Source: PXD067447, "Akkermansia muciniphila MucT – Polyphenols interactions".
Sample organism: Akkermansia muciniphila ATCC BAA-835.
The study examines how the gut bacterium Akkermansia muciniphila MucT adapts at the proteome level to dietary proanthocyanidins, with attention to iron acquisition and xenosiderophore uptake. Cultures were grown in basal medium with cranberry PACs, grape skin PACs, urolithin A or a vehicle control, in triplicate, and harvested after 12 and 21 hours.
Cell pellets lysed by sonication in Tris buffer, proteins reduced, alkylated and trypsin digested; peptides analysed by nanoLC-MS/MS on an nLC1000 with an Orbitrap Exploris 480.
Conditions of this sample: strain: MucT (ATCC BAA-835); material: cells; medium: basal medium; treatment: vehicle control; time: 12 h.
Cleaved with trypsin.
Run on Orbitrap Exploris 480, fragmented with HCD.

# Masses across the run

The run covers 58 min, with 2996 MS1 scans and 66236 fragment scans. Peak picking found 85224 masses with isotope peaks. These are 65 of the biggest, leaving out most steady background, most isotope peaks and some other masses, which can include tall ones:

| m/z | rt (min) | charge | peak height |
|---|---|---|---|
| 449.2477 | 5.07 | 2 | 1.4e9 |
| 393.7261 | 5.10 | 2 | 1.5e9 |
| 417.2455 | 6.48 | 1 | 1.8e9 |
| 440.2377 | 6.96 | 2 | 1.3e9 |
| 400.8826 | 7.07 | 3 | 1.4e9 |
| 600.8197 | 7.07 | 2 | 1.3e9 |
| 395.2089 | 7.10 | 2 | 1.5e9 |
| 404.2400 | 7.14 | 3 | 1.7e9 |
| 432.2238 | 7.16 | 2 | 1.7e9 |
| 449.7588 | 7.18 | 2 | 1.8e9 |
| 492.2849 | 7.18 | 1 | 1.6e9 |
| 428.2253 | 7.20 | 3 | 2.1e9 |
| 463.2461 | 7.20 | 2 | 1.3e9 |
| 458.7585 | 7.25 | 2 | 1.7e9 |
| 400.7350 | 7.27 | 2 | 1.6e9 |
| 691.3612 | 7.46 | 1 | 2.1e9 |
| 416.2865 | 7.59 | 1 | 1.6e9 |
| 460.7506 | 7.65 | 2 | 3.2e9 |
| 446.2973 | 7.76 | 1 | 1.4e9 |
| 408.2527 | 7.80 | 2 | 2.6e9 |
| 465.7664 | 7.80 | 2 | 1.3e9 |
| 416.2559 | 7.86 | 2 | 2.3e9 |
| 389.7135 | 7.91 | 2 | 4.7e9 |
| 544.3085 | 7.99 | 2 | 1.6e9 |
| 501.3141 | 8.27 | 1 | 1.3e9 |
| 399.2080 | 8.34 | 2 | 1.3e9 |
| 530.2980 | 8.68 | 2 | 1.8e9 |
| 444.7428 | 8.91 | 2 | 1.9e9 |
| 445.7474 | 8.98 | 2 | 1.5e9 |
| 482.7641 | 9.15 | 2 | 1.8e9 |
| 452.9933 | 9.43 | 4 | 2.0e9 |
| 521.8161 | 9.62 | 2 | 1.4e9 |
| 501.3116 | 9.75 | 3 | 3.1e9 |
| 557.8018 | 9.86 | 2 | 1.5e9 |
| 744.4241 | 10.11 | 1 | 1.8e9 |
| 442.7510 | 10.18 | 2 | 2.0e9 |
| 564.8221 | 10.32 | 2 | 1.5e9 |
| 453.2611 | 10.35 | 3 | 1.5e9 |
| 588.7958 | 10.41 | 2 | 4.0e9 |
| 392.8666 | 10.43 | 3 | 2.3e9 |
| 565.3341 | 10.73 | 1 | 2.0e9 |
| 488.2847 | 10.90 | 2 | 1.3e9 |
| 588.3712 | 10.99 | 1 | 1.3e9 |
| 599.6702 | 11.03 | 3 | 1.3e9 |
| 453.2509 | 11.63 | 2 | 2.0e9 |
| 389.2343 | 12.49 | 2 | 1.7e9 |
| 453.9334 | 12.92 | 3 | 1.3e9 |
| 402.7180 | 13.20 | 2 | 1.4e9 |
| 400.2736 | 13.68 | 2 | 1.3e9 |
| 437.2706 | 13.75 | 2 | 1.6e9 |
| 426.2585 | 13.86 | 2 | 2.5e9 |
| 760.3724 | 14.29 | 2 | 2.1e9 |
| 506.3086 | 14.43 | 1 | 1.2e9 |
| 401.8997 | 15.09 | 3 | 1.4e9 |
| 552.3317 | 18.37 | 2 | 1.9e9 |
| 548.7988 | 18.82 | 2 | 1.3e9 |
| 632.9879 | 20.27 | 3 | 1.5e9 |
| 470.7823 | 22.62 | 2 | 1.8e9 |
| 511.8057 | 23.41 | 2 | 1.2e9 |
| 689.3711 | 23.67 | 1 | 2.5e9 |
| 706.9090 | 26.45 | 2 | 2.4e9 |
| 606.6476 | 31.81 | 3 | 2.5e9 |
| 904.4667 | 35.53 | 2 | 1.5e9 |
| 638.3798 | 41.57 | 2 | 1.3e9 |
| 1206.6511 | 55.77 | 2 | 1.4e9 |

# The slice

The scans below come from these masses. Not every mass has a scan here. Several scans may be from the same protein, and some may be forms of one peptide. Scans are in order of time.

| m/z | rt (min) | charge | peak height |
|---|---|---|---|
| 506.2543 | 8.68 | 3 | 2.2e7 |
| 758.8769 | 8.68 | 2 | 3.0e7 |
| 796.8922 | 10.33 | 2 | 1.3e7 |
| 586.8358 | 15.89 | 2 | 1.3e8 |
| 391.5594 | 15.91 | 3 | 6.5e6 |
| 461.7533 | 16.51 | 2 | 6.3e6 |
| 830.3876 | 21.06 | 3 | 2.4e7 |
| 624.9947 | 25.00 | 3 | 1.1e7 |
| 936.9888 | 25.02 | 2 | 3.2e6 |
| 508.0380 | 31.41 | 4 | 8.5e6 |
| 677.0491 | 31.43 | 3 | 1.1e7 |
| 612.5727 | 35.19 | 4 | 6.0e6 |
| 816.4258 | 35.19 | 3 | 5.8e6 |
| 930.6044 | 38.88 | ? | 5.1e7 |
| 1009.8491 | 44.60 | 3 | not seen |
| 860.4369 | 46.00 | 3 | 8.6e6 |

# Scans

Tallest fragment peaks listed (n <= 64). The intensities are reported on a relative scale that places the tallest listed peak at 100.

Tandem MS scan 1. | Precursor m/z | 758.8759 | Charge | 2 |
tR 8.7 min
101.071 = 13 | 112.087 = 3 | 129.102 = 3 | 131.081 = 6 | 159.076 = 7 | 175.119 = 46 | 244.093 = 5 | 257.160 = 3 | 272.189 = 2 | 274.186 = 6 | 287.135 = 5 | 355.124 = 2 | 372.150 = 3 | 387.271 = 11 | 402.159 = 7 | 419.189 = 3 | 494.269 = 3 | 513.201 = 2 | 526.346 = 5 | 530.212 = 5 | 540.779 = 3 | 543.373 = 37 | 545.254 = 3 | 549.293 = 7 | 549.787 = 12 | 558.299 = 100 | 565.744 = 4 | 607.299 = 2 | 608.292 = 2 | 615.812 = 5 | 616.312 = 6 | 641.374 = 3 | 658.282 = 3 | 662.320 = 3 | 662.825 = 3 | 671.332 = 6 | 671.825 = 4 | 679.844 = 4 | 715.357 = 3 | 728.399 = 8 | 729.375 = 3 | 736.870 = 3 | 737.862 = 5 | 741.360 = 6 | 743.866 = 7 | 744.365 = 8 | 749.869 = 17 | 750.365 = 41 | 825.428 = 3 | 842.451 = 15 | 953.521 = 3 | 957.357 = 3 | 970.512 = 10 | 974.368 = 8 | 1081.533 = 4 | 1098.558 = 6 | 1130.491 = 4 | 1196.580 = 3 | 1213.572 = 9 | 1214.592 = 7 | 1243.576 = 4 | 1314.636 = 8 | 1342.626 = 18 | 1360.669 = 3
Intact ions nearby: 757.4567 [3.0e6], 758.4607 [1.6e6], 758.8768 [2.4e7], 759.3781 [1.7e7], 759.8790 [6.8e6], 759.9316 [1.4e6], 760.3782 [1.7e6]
Candidate: SAQDQQNSDRIVR - very high
From: Capsular exopolysaccharide family (Amuc_1413, B2UKW3)
Fragment annotation: immonium Q 101.071; immonium R-17 112.087; a2 131.081; b2 159.076; y1 175.119; internal QD 244.093; y2-17 257.160; y2 274.186; b3 287.135; internal QDQ 372.150; y3 387.271; b4 402.159; y8^2+ 494.269; b5-17 513.201; y4-17 526.346; b5 530.212; y4 543.373; y9-18^2+ 549.293; y9-17^2+ 549.787; y9^2+ 558.299; b10^2+ 565.744; y10-17^2+ 607.299; y10^2+ 615.812; y10^2+ isotope 616.312; y5-17 641.374; b6 658.282; b12-18^2+ 662.825; y11-17^2+ 671.332; b12^2+ 671.825; y11^2+ 679.844; y12^2+ 715.357; y6-17 728.399; precursor-18^2+ 749.869; precursor-17^2+ 750.365; y7-17 842.451; b9-17 957.357; y8-17 970.512; b9 974.368; y9-17 1098.558; b10 1130.491; y10-17 1213.572; b11 1243.576; a12 1314.636; b12 1342.626

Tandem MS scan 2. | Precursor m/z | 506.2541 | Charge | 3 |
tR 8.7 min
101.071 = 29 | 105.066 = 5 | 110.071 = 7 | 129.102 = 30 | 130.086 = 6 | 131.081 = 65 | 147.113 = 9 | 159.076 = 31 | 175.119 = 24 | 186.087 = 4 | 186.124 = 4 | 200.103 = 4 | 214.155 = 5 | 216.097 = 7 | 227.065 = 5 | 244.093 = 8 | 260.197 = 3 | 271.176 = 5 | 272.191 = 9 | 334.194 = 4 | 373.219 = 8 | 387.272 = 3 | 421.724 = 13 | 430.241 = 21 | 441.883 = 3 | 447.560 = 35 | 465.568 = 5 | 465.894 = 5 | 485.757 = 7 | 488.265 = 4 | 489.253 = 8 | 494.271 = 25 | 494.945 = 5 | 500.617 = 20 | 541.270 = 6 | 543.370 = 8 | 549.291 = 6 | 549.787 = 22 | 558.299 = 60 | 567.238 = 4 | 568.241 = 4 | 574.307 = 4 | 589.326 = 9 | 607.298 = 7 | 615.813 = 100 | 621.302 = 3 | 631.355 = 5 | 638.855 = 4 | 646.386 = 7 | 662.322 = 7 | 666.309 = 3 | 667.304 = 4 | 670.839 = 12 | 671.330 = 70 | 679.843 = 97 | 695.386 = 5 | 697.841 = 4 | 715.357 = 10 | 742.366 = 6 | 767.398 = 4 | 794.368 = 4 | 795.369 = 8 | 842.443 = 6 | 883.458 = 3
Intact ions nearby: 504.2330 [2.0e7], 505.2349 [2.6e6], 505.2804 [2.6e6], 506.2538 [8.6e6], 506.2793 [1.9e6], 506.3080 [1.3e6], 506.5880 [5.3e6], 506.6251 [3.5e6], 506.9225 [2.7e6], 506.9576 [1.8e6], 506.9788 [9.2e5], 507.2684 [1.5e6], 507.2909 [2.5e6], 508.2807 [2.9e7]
The same neutral mass as scan 1, in a different charge state and at about the same time. Shared peaks include scan 1's y1, y3, y4, y8^2+, y9^2+, y10^2+, y11^2+ and y12^2+.
Candidate: SAQDQQNSDRIVR - very high
From: Capsular exopolysaccharide family (Amuc_1413, B2UKW3)
Fragment annotation: immonium Q 101.071; a2 131.081; b2 159.076; y1 175.119; internal AQ 200.103; internal QD-28 216.097; internal QD 244.093; y4^2+ 272.191; y6^2+ 373.219; y3 387.272; y7-17^2+ 421.724; y7^2+ 430.241; y8-17^2+ 485.757; y8^2+ 494.271; y4 543.370; y9-18^2+ 549.291; y9-17^2+ 549.787; y9^2+ 558.299; y10-17^2+ 607.298; y10^2+ 615.813; y11-18^2+ 670.839; y11-17^2+ 671.330; y11^2+ 679.843; y12^2+ 715.357; y7-17 842.443

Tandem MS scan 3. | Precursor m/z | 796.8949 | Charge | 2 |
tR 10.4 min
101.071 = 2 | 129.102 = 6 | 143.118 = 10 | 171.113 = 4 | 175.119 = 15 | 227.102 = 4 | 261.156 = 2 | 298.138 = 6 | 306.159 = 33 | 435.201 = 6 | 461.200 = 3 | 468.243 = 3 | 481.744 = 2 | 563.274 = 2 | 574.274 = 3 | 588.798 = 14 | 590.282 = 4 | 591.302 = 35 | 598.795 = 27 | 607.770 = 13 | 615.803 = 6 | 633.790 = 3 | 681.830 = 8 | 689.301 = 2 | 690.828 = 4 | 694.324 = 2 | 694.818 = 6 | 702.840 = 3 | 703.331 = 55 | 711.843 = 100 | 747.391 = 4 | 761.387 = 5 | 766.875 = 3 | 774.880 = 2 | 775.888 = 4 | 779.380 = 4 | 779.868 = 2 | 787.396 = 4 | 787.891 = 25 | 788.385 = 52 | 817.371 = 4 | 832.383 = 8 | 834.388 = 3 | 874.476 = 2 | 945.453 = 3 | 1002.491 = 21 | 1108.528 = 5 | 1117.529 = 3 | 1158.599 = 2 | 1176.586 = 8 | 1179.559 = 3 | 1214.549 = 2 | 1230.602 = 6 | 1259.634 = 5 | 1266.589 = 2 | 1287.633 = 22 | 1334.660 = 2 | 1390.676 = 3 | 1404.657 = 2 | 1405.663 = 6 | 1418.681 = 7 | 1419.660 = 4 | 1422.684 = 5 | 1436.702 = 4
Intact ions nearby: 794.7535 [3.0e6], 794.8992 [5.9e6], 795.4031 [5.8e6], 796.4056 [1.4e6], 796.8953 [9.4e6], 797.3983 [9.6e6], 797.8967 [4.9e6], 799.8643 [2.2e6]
Candidate: AVPEAYKQDREMR - very high
From: Capsular exopolysaccharide family (Amuc_1413, B2UKW3)
Fragment annotation: immonium Q 101.071; a2 143.118; b2 171.113; y1 175.119; internal PE 227.102; internal PEA 298.138; y2 306.159; y3 435.201; internal PEAY 461.200; b5 468.243; y7^2+ 481.744; y8^2+ 563.274; y4-17 574.274; y9-17^2+ 590.282; y4 591.302; y9^2+ 598.795; y5-17 689.301; y11-18^2+ 702.840; y11-17^2+ 703.331; y11^2+ 711.843; y12^2+ 761.387; precursor-18^2+ 787.891; precursor-17^2+ 788.385; y6-17 817.371; y6 834.388; y7-17 945.453; b9 1002.491; y8-17 1108.528; b10 1158.599; y9-17 1179.559; a11 1259.634; b11 1287.633; a12 1390.676; y11-18 1404.657; y11-17 1405.663; b12 1418.681; y11 1422.684

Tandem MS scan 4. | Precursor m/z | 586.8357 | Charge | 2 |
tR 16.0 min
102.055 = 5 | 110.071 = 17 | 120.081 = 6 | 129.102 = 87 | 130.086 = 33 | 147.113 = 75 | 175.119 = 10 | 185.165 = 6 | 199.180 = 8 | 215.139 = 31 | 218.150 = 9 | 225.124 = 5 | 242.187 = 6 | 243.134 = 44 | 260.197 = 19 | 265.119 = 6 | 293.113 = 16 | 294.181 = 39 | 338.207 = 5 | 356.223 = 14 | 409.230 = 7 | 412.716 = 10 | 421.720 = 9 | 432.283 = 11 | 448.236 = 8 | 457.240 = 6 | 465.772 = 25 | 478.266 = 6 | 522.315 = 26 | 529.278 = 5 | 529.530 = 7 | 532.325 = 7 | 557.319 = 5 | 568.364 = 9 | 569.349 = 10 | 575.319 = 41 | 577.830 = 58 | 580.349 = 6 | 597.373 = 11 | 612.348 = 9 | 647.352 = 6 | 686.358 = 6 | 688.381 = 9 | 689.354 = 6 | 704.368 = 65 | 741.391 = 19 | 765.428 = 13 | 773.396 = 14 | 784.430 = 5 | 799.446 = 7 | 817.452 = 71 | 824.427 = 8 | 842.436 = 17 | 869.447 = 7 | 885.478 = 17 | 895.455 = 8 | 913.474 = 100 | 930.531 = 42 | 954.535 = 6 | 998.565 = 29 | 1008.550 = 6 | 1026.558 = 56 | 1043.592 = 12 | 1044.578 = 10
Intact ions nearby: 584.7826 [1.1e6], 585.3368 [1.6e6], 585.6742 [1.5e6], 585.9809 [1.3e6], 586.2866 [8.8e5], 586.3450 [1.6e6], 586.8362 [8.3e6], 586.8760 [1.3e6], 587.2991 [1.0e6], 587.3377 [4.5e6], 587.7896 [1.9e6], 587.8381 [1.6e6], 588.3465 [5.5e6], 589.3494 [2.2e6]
Candidate: ENRLVETAIK - high; else ELIIGDRATGK - very low
Another sequence also explains some of the peaks.
From: Capsular exopolysaccharide family (Amuc_1413, B2UKW3)
Fragment annotation, assuming the first: a1 102.055; y1-18 129.102; y1-17 130.086; y1 147.113; y2 260.197; b7-18^2+ 412.716; b7^2+ 421.720; y4 432.283; b8-18^2+ 448.236; b8^2+ 457.240; y9^2+ 522.315; precursor-18^2+ 577.830; b5 612.348; b6 741.391; b7-18 824.427; b7 842.436; a8 885.478; b8 913.474; a9 998.565; b9-18 1008.550; b9 1026.558
Probable second peptide in the scan: KLNQLPPYAK (2+), giving y2 218.150; b2 242.187; y4 478.266; y5 575.319; b5 597.373; b8 954.535; y9 1043.592

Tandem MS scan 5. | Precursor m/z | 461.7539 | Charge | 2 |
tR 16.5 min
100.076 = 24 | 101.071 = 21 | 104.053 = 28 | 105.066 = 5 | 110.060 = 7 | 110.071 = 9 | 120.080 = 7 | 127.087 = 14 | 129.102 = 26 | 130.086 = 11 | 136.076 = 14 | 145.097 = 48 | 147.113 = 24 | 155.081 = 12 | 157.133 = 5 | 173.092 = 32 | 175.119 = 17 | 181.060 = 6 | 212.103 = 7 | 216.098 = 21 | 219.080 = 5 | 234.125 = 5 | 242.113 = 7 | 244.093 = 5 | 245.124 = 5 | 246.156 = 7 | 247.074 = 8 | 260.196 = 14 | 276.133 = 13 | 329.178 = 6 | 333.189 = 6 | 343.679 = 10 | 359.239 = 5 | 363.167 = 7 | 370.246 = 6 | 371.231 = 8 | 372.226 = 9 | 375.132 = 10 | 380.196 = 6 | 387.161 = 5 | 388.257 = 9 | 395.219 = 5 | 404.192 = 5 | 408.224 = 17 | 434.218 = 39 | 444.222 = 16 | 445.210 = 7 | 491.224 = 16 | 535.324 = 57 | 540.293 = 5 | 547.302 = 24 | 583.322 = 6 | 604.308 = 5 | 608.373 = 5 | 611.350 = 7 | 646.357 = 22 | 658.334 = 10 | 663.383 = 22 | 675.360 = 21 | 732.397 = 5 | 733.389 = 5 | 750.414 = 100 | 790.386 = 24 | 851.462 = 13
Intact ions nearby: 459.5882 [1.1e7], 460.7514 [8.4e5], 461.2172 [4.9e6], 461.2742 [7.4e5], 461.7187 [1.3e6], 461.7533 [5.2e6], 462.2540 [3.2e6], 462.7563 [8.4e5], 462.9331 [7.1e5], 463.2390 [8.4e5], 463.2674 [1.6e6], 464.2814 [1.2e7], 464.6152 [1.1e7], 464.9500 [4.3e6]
Candidate: ATSQFQIK - very high
From: Capsular exopolysaccharide family (Amuc_1413, B2UKW3)
Fragment annotation: immonium Q 101.071; immonium F 120.080; y1-18 129.102; y1-17 130.086; a2 145.097; y1 147.113; b2-18 155.081; b2 173.092; internal SQ 216.098; b3-18 242.113; y2 260.196; internal QF 276.133; internal SQF 363.167; y3-18 370.246; y3-17 371.231; y3 388.257; internal QFQ 404.192; internal SQFQ 491.224; y4 535.324; y5-17 646.357; y5 663.383; y6-18 732.397; y6-17 733.389; y6 750.414; y7 851.462

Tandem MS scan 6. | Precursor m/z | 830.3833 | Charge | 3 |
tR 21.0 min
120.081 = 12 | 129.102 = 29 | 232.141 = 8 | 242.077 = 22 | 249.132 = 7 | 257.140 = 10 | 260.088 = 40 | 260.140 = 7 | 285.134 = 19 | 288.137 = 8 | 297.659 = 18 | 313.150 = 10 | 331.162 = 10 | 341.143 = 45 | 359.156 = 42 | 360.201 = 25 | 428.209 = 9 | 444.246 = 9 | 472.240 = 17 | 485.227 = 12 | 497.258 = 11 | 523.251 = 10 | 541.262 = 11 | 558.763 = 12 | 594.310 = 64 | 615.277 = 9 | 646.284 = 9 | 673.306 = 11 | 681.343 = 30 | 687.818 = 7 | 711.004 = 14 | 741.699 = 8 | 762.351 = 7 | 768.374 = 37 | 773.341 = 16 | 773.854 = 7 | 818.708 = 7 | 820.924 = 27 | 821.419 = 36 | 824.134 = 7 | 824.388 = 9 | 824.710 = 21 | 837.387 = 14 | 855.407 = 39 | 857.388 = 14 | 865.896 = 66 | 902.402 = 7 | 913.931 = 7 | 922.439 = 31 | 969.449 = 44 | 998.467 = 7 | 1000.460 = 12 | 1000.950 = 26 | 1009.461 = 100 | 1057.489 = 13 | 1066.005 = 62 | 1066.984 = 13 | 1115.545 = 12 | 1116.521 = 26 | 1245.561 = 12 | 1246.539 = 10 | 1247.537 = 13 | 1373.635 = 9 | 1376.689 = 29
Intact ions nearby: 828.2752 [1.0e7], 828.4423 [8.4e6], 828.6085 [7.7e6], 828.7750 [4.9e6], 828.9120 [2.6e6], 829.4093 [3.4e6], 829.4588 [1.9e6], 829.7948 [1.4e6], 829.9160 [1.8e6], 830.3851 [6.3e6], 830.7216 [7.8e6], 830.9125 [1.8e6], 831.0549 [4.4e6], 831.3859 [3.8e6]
Candidate: not identified

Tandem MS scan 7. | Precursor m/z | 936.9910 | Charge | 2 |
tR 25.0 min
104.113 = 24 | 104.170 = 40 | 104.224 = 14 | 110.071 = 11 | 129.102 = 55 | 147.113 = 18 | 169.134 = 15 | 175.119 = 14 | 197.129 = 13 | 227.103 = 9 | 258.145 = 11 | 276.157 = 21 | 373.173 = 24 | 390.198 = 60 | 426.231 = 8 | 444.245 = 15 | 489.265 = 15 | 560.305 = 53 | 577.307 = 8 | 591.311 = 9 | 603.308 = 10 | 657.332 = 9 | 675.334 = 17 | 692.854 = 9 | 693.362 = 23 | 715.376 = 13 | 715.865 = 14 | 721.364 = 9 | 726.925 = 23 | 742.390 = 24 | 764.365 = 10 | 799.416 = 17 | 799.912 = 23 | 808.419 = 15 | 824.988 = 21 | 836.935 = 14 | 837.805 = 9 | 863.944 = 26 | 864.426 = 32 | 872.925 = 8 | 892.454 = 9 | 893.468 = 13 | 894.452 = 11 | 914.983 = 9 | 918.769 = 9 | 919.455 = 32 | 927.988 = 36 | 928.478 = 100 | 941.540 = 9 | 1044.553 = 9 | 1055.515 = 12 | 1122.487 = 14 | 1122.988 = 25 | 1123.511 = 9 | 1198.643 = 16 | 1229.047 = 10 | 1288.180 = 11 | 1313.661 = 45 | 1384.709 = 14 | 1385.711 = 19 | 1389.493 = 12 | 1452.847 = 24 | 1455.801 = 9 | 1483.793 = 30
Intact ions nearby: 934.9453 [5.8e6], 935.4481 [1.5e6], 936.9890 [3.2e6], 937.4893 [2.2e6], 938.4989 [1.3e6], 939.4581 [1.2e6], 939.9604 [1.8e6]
Candidate: SLKDVLREQEDAVNEK - very high
From: Capsular exopolysaccharide family (Amuc_1413, B2UKW3)
Fragment annotation: y1-18 129.102; y1 147.113; y2-18 258.145; y2 276.157; y3-17 373.173; y3 390.198; b4-18 426.231; b4 444.245; y4 489.265; y5 560.305; b10-17^2+ 591.311; b11^2+ 657.332; y6 675.334; b12^2+ 692.854; y12^2+ 715.376; b13^2+ 742.390; y13-17^2+ 764.365; b14^2+ 799.416; b14^2+ isotope 799.912; y14^2+ 836.935; b15^2+ 863.944; y15^2+ 893.468; precursor-18^2+ 927.988; precursor-17^2+ 928.478; b8 941.540; b10 1198.643; b11 1313.661; b12 1384.709; b12 isotope 1385.711; b13 1483.793

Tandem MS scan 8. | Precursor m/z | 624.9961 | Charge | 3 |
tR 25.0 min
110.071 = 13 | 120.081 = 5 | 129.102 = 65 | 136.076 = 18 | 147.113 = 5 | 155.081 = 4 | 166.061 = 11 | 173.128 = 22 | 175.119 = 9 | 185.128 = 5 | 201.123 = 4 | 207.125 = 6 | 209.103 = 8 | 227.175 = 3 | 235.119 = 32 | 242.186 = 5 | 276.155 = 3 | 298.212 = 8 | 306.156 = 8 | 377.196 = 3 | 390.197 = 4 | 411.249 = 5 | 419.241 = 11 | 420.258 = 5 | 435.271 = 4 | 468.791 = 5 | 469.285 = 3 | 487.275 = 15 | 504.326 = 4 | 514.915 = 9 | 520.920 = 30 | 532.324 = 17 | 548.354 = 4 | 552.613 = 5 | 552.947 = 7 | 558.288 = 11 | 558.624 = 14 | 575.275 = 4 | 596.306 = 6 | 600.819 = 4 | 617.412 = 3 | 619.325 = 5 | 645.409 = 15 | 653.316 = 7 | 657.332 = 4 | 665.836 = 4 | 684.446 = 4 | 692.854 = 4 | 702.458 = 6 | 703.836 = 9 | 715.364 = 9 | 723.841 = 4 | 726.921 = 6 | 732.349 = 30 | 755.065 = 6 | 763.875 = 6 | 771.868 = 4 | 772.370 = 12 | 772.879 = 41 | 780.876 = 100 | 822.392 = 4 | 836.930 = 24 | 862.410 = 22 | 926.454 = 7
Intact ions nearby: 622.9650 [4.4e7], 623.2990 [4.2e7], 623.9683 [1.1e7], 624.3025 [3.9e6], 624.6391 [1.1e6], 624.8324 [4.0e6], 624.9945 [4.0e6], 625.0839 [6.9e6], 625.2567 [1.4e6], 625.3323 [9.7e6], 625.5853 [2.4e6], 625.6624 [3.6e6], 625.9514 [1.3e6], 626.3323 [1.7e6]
Same neutral mass as scan 7, at another charge and at about the same time. Recurring here: that scan's b11^2+, b12^2+, y1, y2, y3, y12^2+ and y14^2+.
Candidate: SLKDVLREQEDAVNEK - very high
From: Capsular exopolysaccharide family (Amuc_1413, B2UKW3)
Fragment annotation: y1-18 129.102; y1 147.113; a2 173.128; b2 201.123; y2 276.155; y3 390.197; y14^3+ 558.288; y14^3+ isotope 558.624; precursor-17^3+ 619.325; b11^2+ 657.332; y11^2+ 665.836; b12^2+ 692.854; y12^2+ 715.364; y13-18^2+ 763.875; y13^2+ 772.879; y14^2+ 836.930
Probable second peptide in the scan: PHALLLKYPGTNCDVETERALR (4+), giving y1 175.119; b2 235.119; b3 306.156; b4 419.241; b5 532.324; b6 645.409

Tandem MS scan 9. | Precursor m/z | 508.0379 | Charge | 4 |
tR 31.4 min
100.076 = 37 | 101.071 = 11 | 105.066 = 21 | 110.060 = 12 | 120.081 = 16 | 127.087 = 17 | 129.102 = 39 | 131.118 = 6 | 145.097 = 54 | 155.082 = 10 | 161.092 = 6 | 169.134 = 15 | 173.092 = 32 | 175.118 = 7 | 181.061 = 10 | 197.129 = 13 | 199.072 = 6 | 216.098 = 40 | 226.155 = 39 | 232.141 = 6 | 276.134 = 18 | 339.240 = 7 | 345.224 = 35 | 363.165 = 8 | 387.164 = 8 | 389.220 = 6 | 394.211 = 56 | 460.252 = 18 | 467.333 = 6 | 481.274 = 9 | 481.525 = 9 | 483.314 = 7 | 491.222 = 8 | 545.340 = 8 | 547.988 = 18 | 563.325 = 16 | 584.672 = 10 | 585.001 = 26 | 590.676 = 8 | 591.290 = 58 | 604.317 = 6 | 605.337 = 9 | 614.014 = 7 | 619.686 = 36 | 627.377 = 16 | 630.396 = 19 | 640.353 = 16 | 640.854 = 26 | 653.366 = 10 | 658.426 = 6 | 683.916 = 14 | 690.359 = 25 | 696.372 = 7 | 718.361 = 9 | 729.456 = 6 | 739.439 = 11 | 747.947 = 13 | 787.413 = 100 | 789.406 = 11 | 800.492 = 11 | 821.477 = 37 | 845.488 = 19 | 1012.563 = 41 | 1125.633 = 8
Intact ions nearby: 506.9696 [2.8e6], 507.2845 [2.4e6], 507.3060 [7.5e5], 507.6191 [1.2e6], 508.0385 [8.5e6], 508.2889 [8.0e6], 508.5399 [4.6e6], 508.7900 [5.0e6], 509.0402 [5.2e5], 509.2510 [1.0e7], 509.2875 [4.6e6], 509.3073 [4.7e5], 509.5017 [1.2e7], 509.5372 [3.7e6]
Candidate: ATSQFQIKLPKPVMDIGR - very high
From: Capsular exopolysaccharide family (Amuc_1413, B2UKW3)
Fragment annotation: immonium Q 101.071; immonium F 120.081; a2 145.097; b2-18 155.082; internal PV-28 169.134; b2 173.092; y1 175.118; internal PV 197.129; internal SQ 216.098; internal PK 226.155; y2 232.141; internal QF 276.134; internal KLP 339.240; y3 345.224; internal SQF 363.165; internal FQI 389.220; y7^2+ 394.211; y4 460.252; internal KLPK 467.333; internal SQFQ 491.222; y14^3+ 547.988; y10^2+ 563.325; y15^3+ 590.676; y5 591.290; y16^3+ 619.686; y11^2+ 627.377; y17^3+ 653.366; y12^2+ 683.916; y6 690.359; y13-17^2+ 739.439; y13^2+ 747.947; y7 787.413; y14^2+ 821.477; y9 1012.563; y10 1125.633

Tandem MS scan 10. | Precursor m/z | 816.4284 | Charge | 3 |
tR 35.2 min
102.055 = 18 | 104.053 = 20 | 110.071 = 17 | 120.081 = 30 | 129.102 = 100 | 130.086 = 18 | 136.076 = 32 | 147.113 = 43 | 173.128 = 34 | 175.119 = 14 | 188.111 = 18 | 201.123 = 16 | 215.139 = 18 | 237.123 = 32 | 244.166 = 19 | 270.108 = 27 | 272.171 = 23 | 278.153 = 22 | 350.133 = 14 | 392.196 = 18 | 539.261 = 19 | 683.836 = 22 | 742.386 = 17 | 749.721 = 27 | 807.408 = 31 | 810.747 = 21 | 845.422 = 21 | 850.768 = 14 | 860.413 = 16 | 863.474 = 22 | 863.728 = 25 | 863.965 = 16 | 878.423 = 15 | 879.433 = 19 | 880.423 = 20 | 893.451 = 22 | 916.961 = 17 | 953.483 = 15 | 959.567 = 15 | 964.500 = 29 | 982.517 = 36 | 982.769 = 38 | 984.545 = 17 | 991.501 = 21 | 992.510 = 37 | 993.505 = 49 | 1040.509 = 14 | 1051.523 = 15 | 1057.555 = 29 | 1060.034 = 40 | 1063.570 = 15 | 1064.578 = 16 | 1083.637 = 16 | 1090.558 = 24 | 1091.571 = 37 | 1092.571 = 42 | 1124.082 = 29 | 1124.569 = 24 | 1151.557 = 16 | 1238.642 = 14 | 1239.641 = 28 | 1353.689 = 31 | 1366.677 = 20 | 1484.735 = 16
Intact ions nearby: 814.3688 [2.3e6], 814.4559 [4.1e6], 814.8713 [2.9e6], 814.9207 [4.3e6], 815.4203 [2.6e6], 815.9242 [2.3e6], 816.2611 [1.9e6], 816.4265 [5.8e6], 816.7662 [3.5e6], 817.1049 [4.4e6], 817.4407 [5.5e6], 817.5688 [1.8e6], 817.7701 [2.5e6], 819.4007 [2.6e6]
Relative to scan 7, the neutral mass is about 574.30 Da heavier. Shared peaks include scan 7's b13^2+ and y1. Shifted by that mass, divided by the ion's charge: that scan's y3 to 964.500 (y8 here), y4 to 1063.570 (y9 here), y14^2+ to 1124.082 (y19^2+ here).
Candidate: SLKDVLREQEDAVNEKMMALK - high
From: Capsular exopolysaccharide family (Amuc_1413, B2UKW3)
Fragment annotation: immonium E 102.055; immonium M 104.053; y1-18 129.102; y1-17 130.086; y1 147.113; a2 173.128; b2 201.123; b13^2+ 742.386; y19^3+ 749.721; precursor-17^3+ 810.747; y8 964.500; b17^2+ 993.505; y18-17^2+ 1051.523; y18^2+ 1060.034; y9 1063.570; y19^2+ 1124.082
Probable second peptide in the scan: MRNYEALIVFNMK (2+), giving y2 278.153; y3 392.196; b7 878.423; b8 991.501; y9 1064.578

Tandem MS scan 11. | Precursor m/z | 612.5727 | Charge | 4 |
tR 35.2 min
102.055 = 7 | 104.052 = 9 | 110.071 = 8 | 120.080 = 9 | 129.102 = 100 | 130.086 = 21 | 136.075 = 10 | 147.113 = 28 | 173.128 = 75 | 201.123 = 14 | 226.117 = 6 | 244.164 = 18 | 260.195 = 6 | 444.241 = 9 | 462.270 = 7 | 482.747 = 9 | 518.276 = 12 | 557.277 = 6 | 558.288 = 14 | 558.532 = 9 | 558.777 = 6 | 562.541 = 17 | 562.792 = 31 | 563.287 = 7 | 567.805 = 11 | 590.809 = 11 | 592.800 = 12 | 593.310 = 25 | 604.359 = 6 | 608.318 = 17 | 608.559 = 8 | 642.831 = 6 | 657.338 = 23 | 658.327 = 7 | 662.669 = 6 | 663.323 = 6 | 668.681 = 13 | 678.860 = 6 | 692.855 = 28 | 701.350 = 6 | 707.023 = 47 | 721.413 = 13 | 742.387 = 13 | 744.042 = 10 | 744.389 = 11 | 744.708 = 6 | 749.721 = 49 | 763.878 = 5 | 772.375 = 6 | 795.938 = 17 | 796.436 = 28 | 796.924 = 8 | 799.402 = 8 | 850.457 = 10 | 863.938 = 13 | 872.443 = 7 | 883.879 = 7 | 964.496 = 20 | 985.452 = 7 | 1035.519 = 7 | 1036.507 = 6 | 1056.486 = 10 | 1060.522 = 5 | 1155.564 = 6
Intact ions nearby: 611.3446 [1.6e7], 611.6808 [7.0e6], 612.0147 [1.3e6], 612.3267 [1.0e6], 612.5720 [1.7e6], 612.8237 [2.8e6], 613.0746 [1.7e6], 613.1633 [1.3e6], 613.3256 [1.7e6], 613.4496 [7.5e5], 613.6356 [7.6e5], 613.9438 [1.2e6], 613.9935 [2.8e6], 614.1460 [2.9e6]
Same neutral mass as scan 10, in a different charge state and at about the same time. Shared peaks include scan 10's b2, b13^2+, y1, y8 and y19^3+.
Candidate: SLKDVLREQEDAVNEKMMALK - very high
From: Capsular exopolysaccharide family (Amuc_1413, B2UKW3)
Fragment annotation: immonium E 102.055; immonium M 104.052; y1-18 129.102; y1-17 130.086; y1 147.113; a2 173.128; b2 201.123; y2 260.195; b4 444.241; y4 462.270; y8^2+ 482.747; y19^4+ 562.541; y19^4+ isotope 562.792; y10^2+ 567.805; b10-18^2+ 590.809; y5 593.310; precursor-17^4+ 608.318; b11^2+ 657.338; b17^3+ 662.669; y17^3+ 668.681; b12^2+ 692.855; y18^3+ 707.023; y6 721.413; b13^2+ 742.387; y19^3+ 749.721; b14^2+ 799.402; y7 850.457; b15^2+ 863.938; y8 964.496

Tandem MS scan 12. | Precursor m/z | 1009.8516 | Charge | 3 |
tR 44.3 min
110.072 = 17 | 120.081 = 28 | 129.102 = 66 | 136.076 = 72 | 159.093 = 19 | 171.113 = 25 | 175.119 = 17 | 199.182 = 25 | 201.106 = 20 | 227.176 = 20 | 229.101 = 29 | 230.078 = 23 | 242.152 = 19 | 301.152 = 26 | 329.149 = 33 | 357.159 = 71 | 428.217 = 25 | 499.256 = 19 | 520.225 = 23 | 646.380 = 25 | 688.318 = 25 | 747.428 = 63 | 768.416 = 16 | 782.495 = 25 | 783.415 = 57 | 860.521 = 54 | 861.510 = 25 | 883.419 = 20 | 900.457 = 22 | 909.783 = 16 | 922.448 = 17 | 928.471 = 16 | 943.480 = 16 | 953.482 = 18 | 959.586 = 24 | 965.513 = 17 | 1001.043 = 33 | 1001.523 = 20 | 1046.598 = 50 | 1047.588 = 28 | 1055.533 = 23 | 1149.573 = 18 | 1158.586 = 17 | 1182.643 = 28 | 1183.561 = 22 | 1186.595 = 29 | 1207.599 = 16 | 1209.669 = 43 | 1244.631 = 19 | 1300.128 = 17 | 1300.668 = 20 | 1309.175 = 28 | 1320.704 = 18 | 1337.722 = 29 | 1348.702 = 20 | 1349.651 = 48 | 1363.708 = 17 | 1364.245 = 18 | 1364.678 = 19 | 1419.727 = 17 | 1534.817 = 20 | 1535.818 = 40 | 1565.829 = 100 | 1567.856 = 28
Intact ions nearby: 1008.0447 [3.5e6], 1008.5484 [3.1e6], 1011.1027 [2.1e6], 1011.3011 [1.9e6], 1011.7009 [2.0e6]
Candidate: GGDVVATSNVTANYIPMQYSVLTSAEVLK - very high
From: Capsular exopolysaccharide family (Amuc_1413, B2UKW3)
Fragment annotation: y1-18 129.102; immonium Y 136.076; internal VA 171.113; internal PM-28 201.106; internal PM 229.101; b3 230.078; a4 301.152; b4 329.149; internal PMQ 357.159; b5 428.217; b6 499.256; internal PMQY 520.225; y6 646.380; y7 747.428; y14^2+ 783.415; y8 860.521; b10-17 883.419; b10 900.457; y9 959.586; y10 1046.598; y19-18^2+ 1055.533; a13 1158.586; b13 1186.595; y11 1209.669; y24^2+ 1300.668; y12-17 1320.704; y12 1337.722; b14 1349.651; y14 1565.829

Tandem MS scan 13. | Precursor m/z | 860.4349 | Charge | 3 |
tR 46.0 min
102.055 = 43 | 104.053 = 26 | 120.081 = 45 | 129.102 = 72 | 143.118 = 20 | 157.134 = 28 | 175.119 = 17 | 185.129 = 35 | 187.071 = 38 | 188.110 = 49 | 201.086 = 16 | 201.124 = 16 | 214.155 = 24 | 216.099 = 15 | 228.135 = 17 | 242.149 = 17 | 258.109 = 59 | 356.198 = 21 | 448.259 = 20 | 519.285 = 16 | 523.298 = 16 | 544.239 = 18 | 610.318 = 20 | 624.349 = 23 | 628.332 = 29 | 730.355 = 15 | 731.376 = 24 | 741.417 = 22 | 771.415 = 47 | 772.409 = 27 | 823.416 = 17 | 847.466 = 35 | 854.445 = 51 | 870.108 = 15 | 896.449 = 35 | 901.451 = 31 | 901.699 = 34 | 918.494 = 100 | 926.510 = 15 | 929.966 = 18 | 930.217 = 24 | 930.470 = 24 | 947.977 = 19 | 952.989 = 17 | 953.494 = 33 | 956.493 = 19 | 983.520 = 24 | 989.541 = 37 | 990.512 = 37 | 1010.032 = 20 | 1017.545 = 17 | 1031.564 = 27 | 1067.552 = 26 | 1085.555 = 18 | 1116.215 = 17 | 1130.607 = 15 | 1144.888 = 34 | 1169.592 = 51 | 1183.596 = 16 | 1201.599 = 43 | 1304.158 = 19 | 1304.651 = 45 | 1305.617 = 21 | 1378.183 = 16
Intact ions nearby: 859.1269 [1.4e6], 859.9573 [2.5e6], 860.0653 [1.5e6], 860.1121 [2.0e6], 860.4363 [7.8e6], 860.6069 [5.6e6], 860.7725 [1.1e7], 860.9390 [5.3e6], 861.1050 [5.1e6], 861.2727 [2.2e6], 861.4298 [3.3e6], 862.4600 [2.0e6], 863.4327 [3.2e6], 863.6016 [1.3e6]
Candidate: KLNLAAEWGMTDEMAATNLAGMIK - high
From: Capsular exopolysaccharide family (Amuc_1413, B2UKW3)
Fragment annotation: immonium E 102.055; immonium M 104.053; y1-18 129.102; y4 448.259; b13^2+ 730.355; y8 847.466; y9 918.494; b8 926.510; b9 983.520; y10 989.541

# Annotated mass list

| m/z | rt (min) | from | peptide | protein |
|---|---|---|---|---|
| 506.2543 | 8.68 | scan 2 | SAQDQQNSDRIVR | Capsular exopolysaccharide family (B2UKW3) |
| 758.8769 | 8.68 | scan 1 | SAQDQQNSDRIVR | Capsular exopolysaccharide family (B2UKW3) |
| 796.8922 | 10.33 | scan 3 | AVPEAYKQDREMR | Capsular exopolysaccharide family (B2UKW3) |
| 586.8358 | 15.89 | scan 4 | ENRLVETAIK | Capsular exopolysaccharide family (B2UKW3) |
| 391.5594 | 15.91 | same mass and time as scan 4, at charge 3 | ENRLVETAIK | Capsular exopolysaccharide family (B2UKW3) |
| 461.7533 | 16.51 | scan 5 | ATSQFQIK | Capsular exopolysaccharide family (B2UKW3) |
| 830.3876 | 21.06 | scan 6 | not assigned | - |
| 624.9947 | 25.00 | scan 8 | SLKDVLREQEDAVNEK | Capsular exopolysaccharide family (B2UKW3) |
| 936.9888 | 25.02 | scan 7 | SLKDVLREQEDAVNEK | Capsular exopolysaccharide family (B2UKW3) |
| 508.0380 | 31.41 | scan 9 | ATSQFQIKLPKPVMDIGR | Capsular exopolysaccharide family (B2UKW3) |
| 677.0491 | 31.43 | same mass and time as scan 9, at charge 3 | ATSQFQIKLPKPVMDIGR | Capsular exopolysaccharide family (B2UKW3) |
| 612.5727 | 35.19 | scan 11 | SLKDVLREQEDAVNEKMMALK | Capsular exopolysaccharide family (B2UKW3) |
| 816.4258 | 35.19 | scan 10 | SLKDVLREQEDAVNEKMMALK | Capsular exopolysaccharide family (B2UKW3) |
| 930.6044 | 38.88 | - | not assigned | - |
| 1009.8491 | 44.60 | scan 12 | GGDVVATSNVTANYIPMQYSVLTSAEVLK | Capsular exopolysaccharide family (B2UKW3) |
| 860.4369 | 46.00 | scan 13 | KLNLAAEWGMTDEMAATNLAGMIK | Capsular exopolysaccharide family (B2UKW3) |

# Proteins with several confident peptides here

- Scans 1, 2, 3, 4, 5, 7, 8, 9, 10, 11, 12 and 13: 9 peptides of Capsular exopolysaccharide family (Amuc_1413, B2UKW3). These scans cover residues 2-14, 53-99, 104-127 and 155-198 of its 735 residues.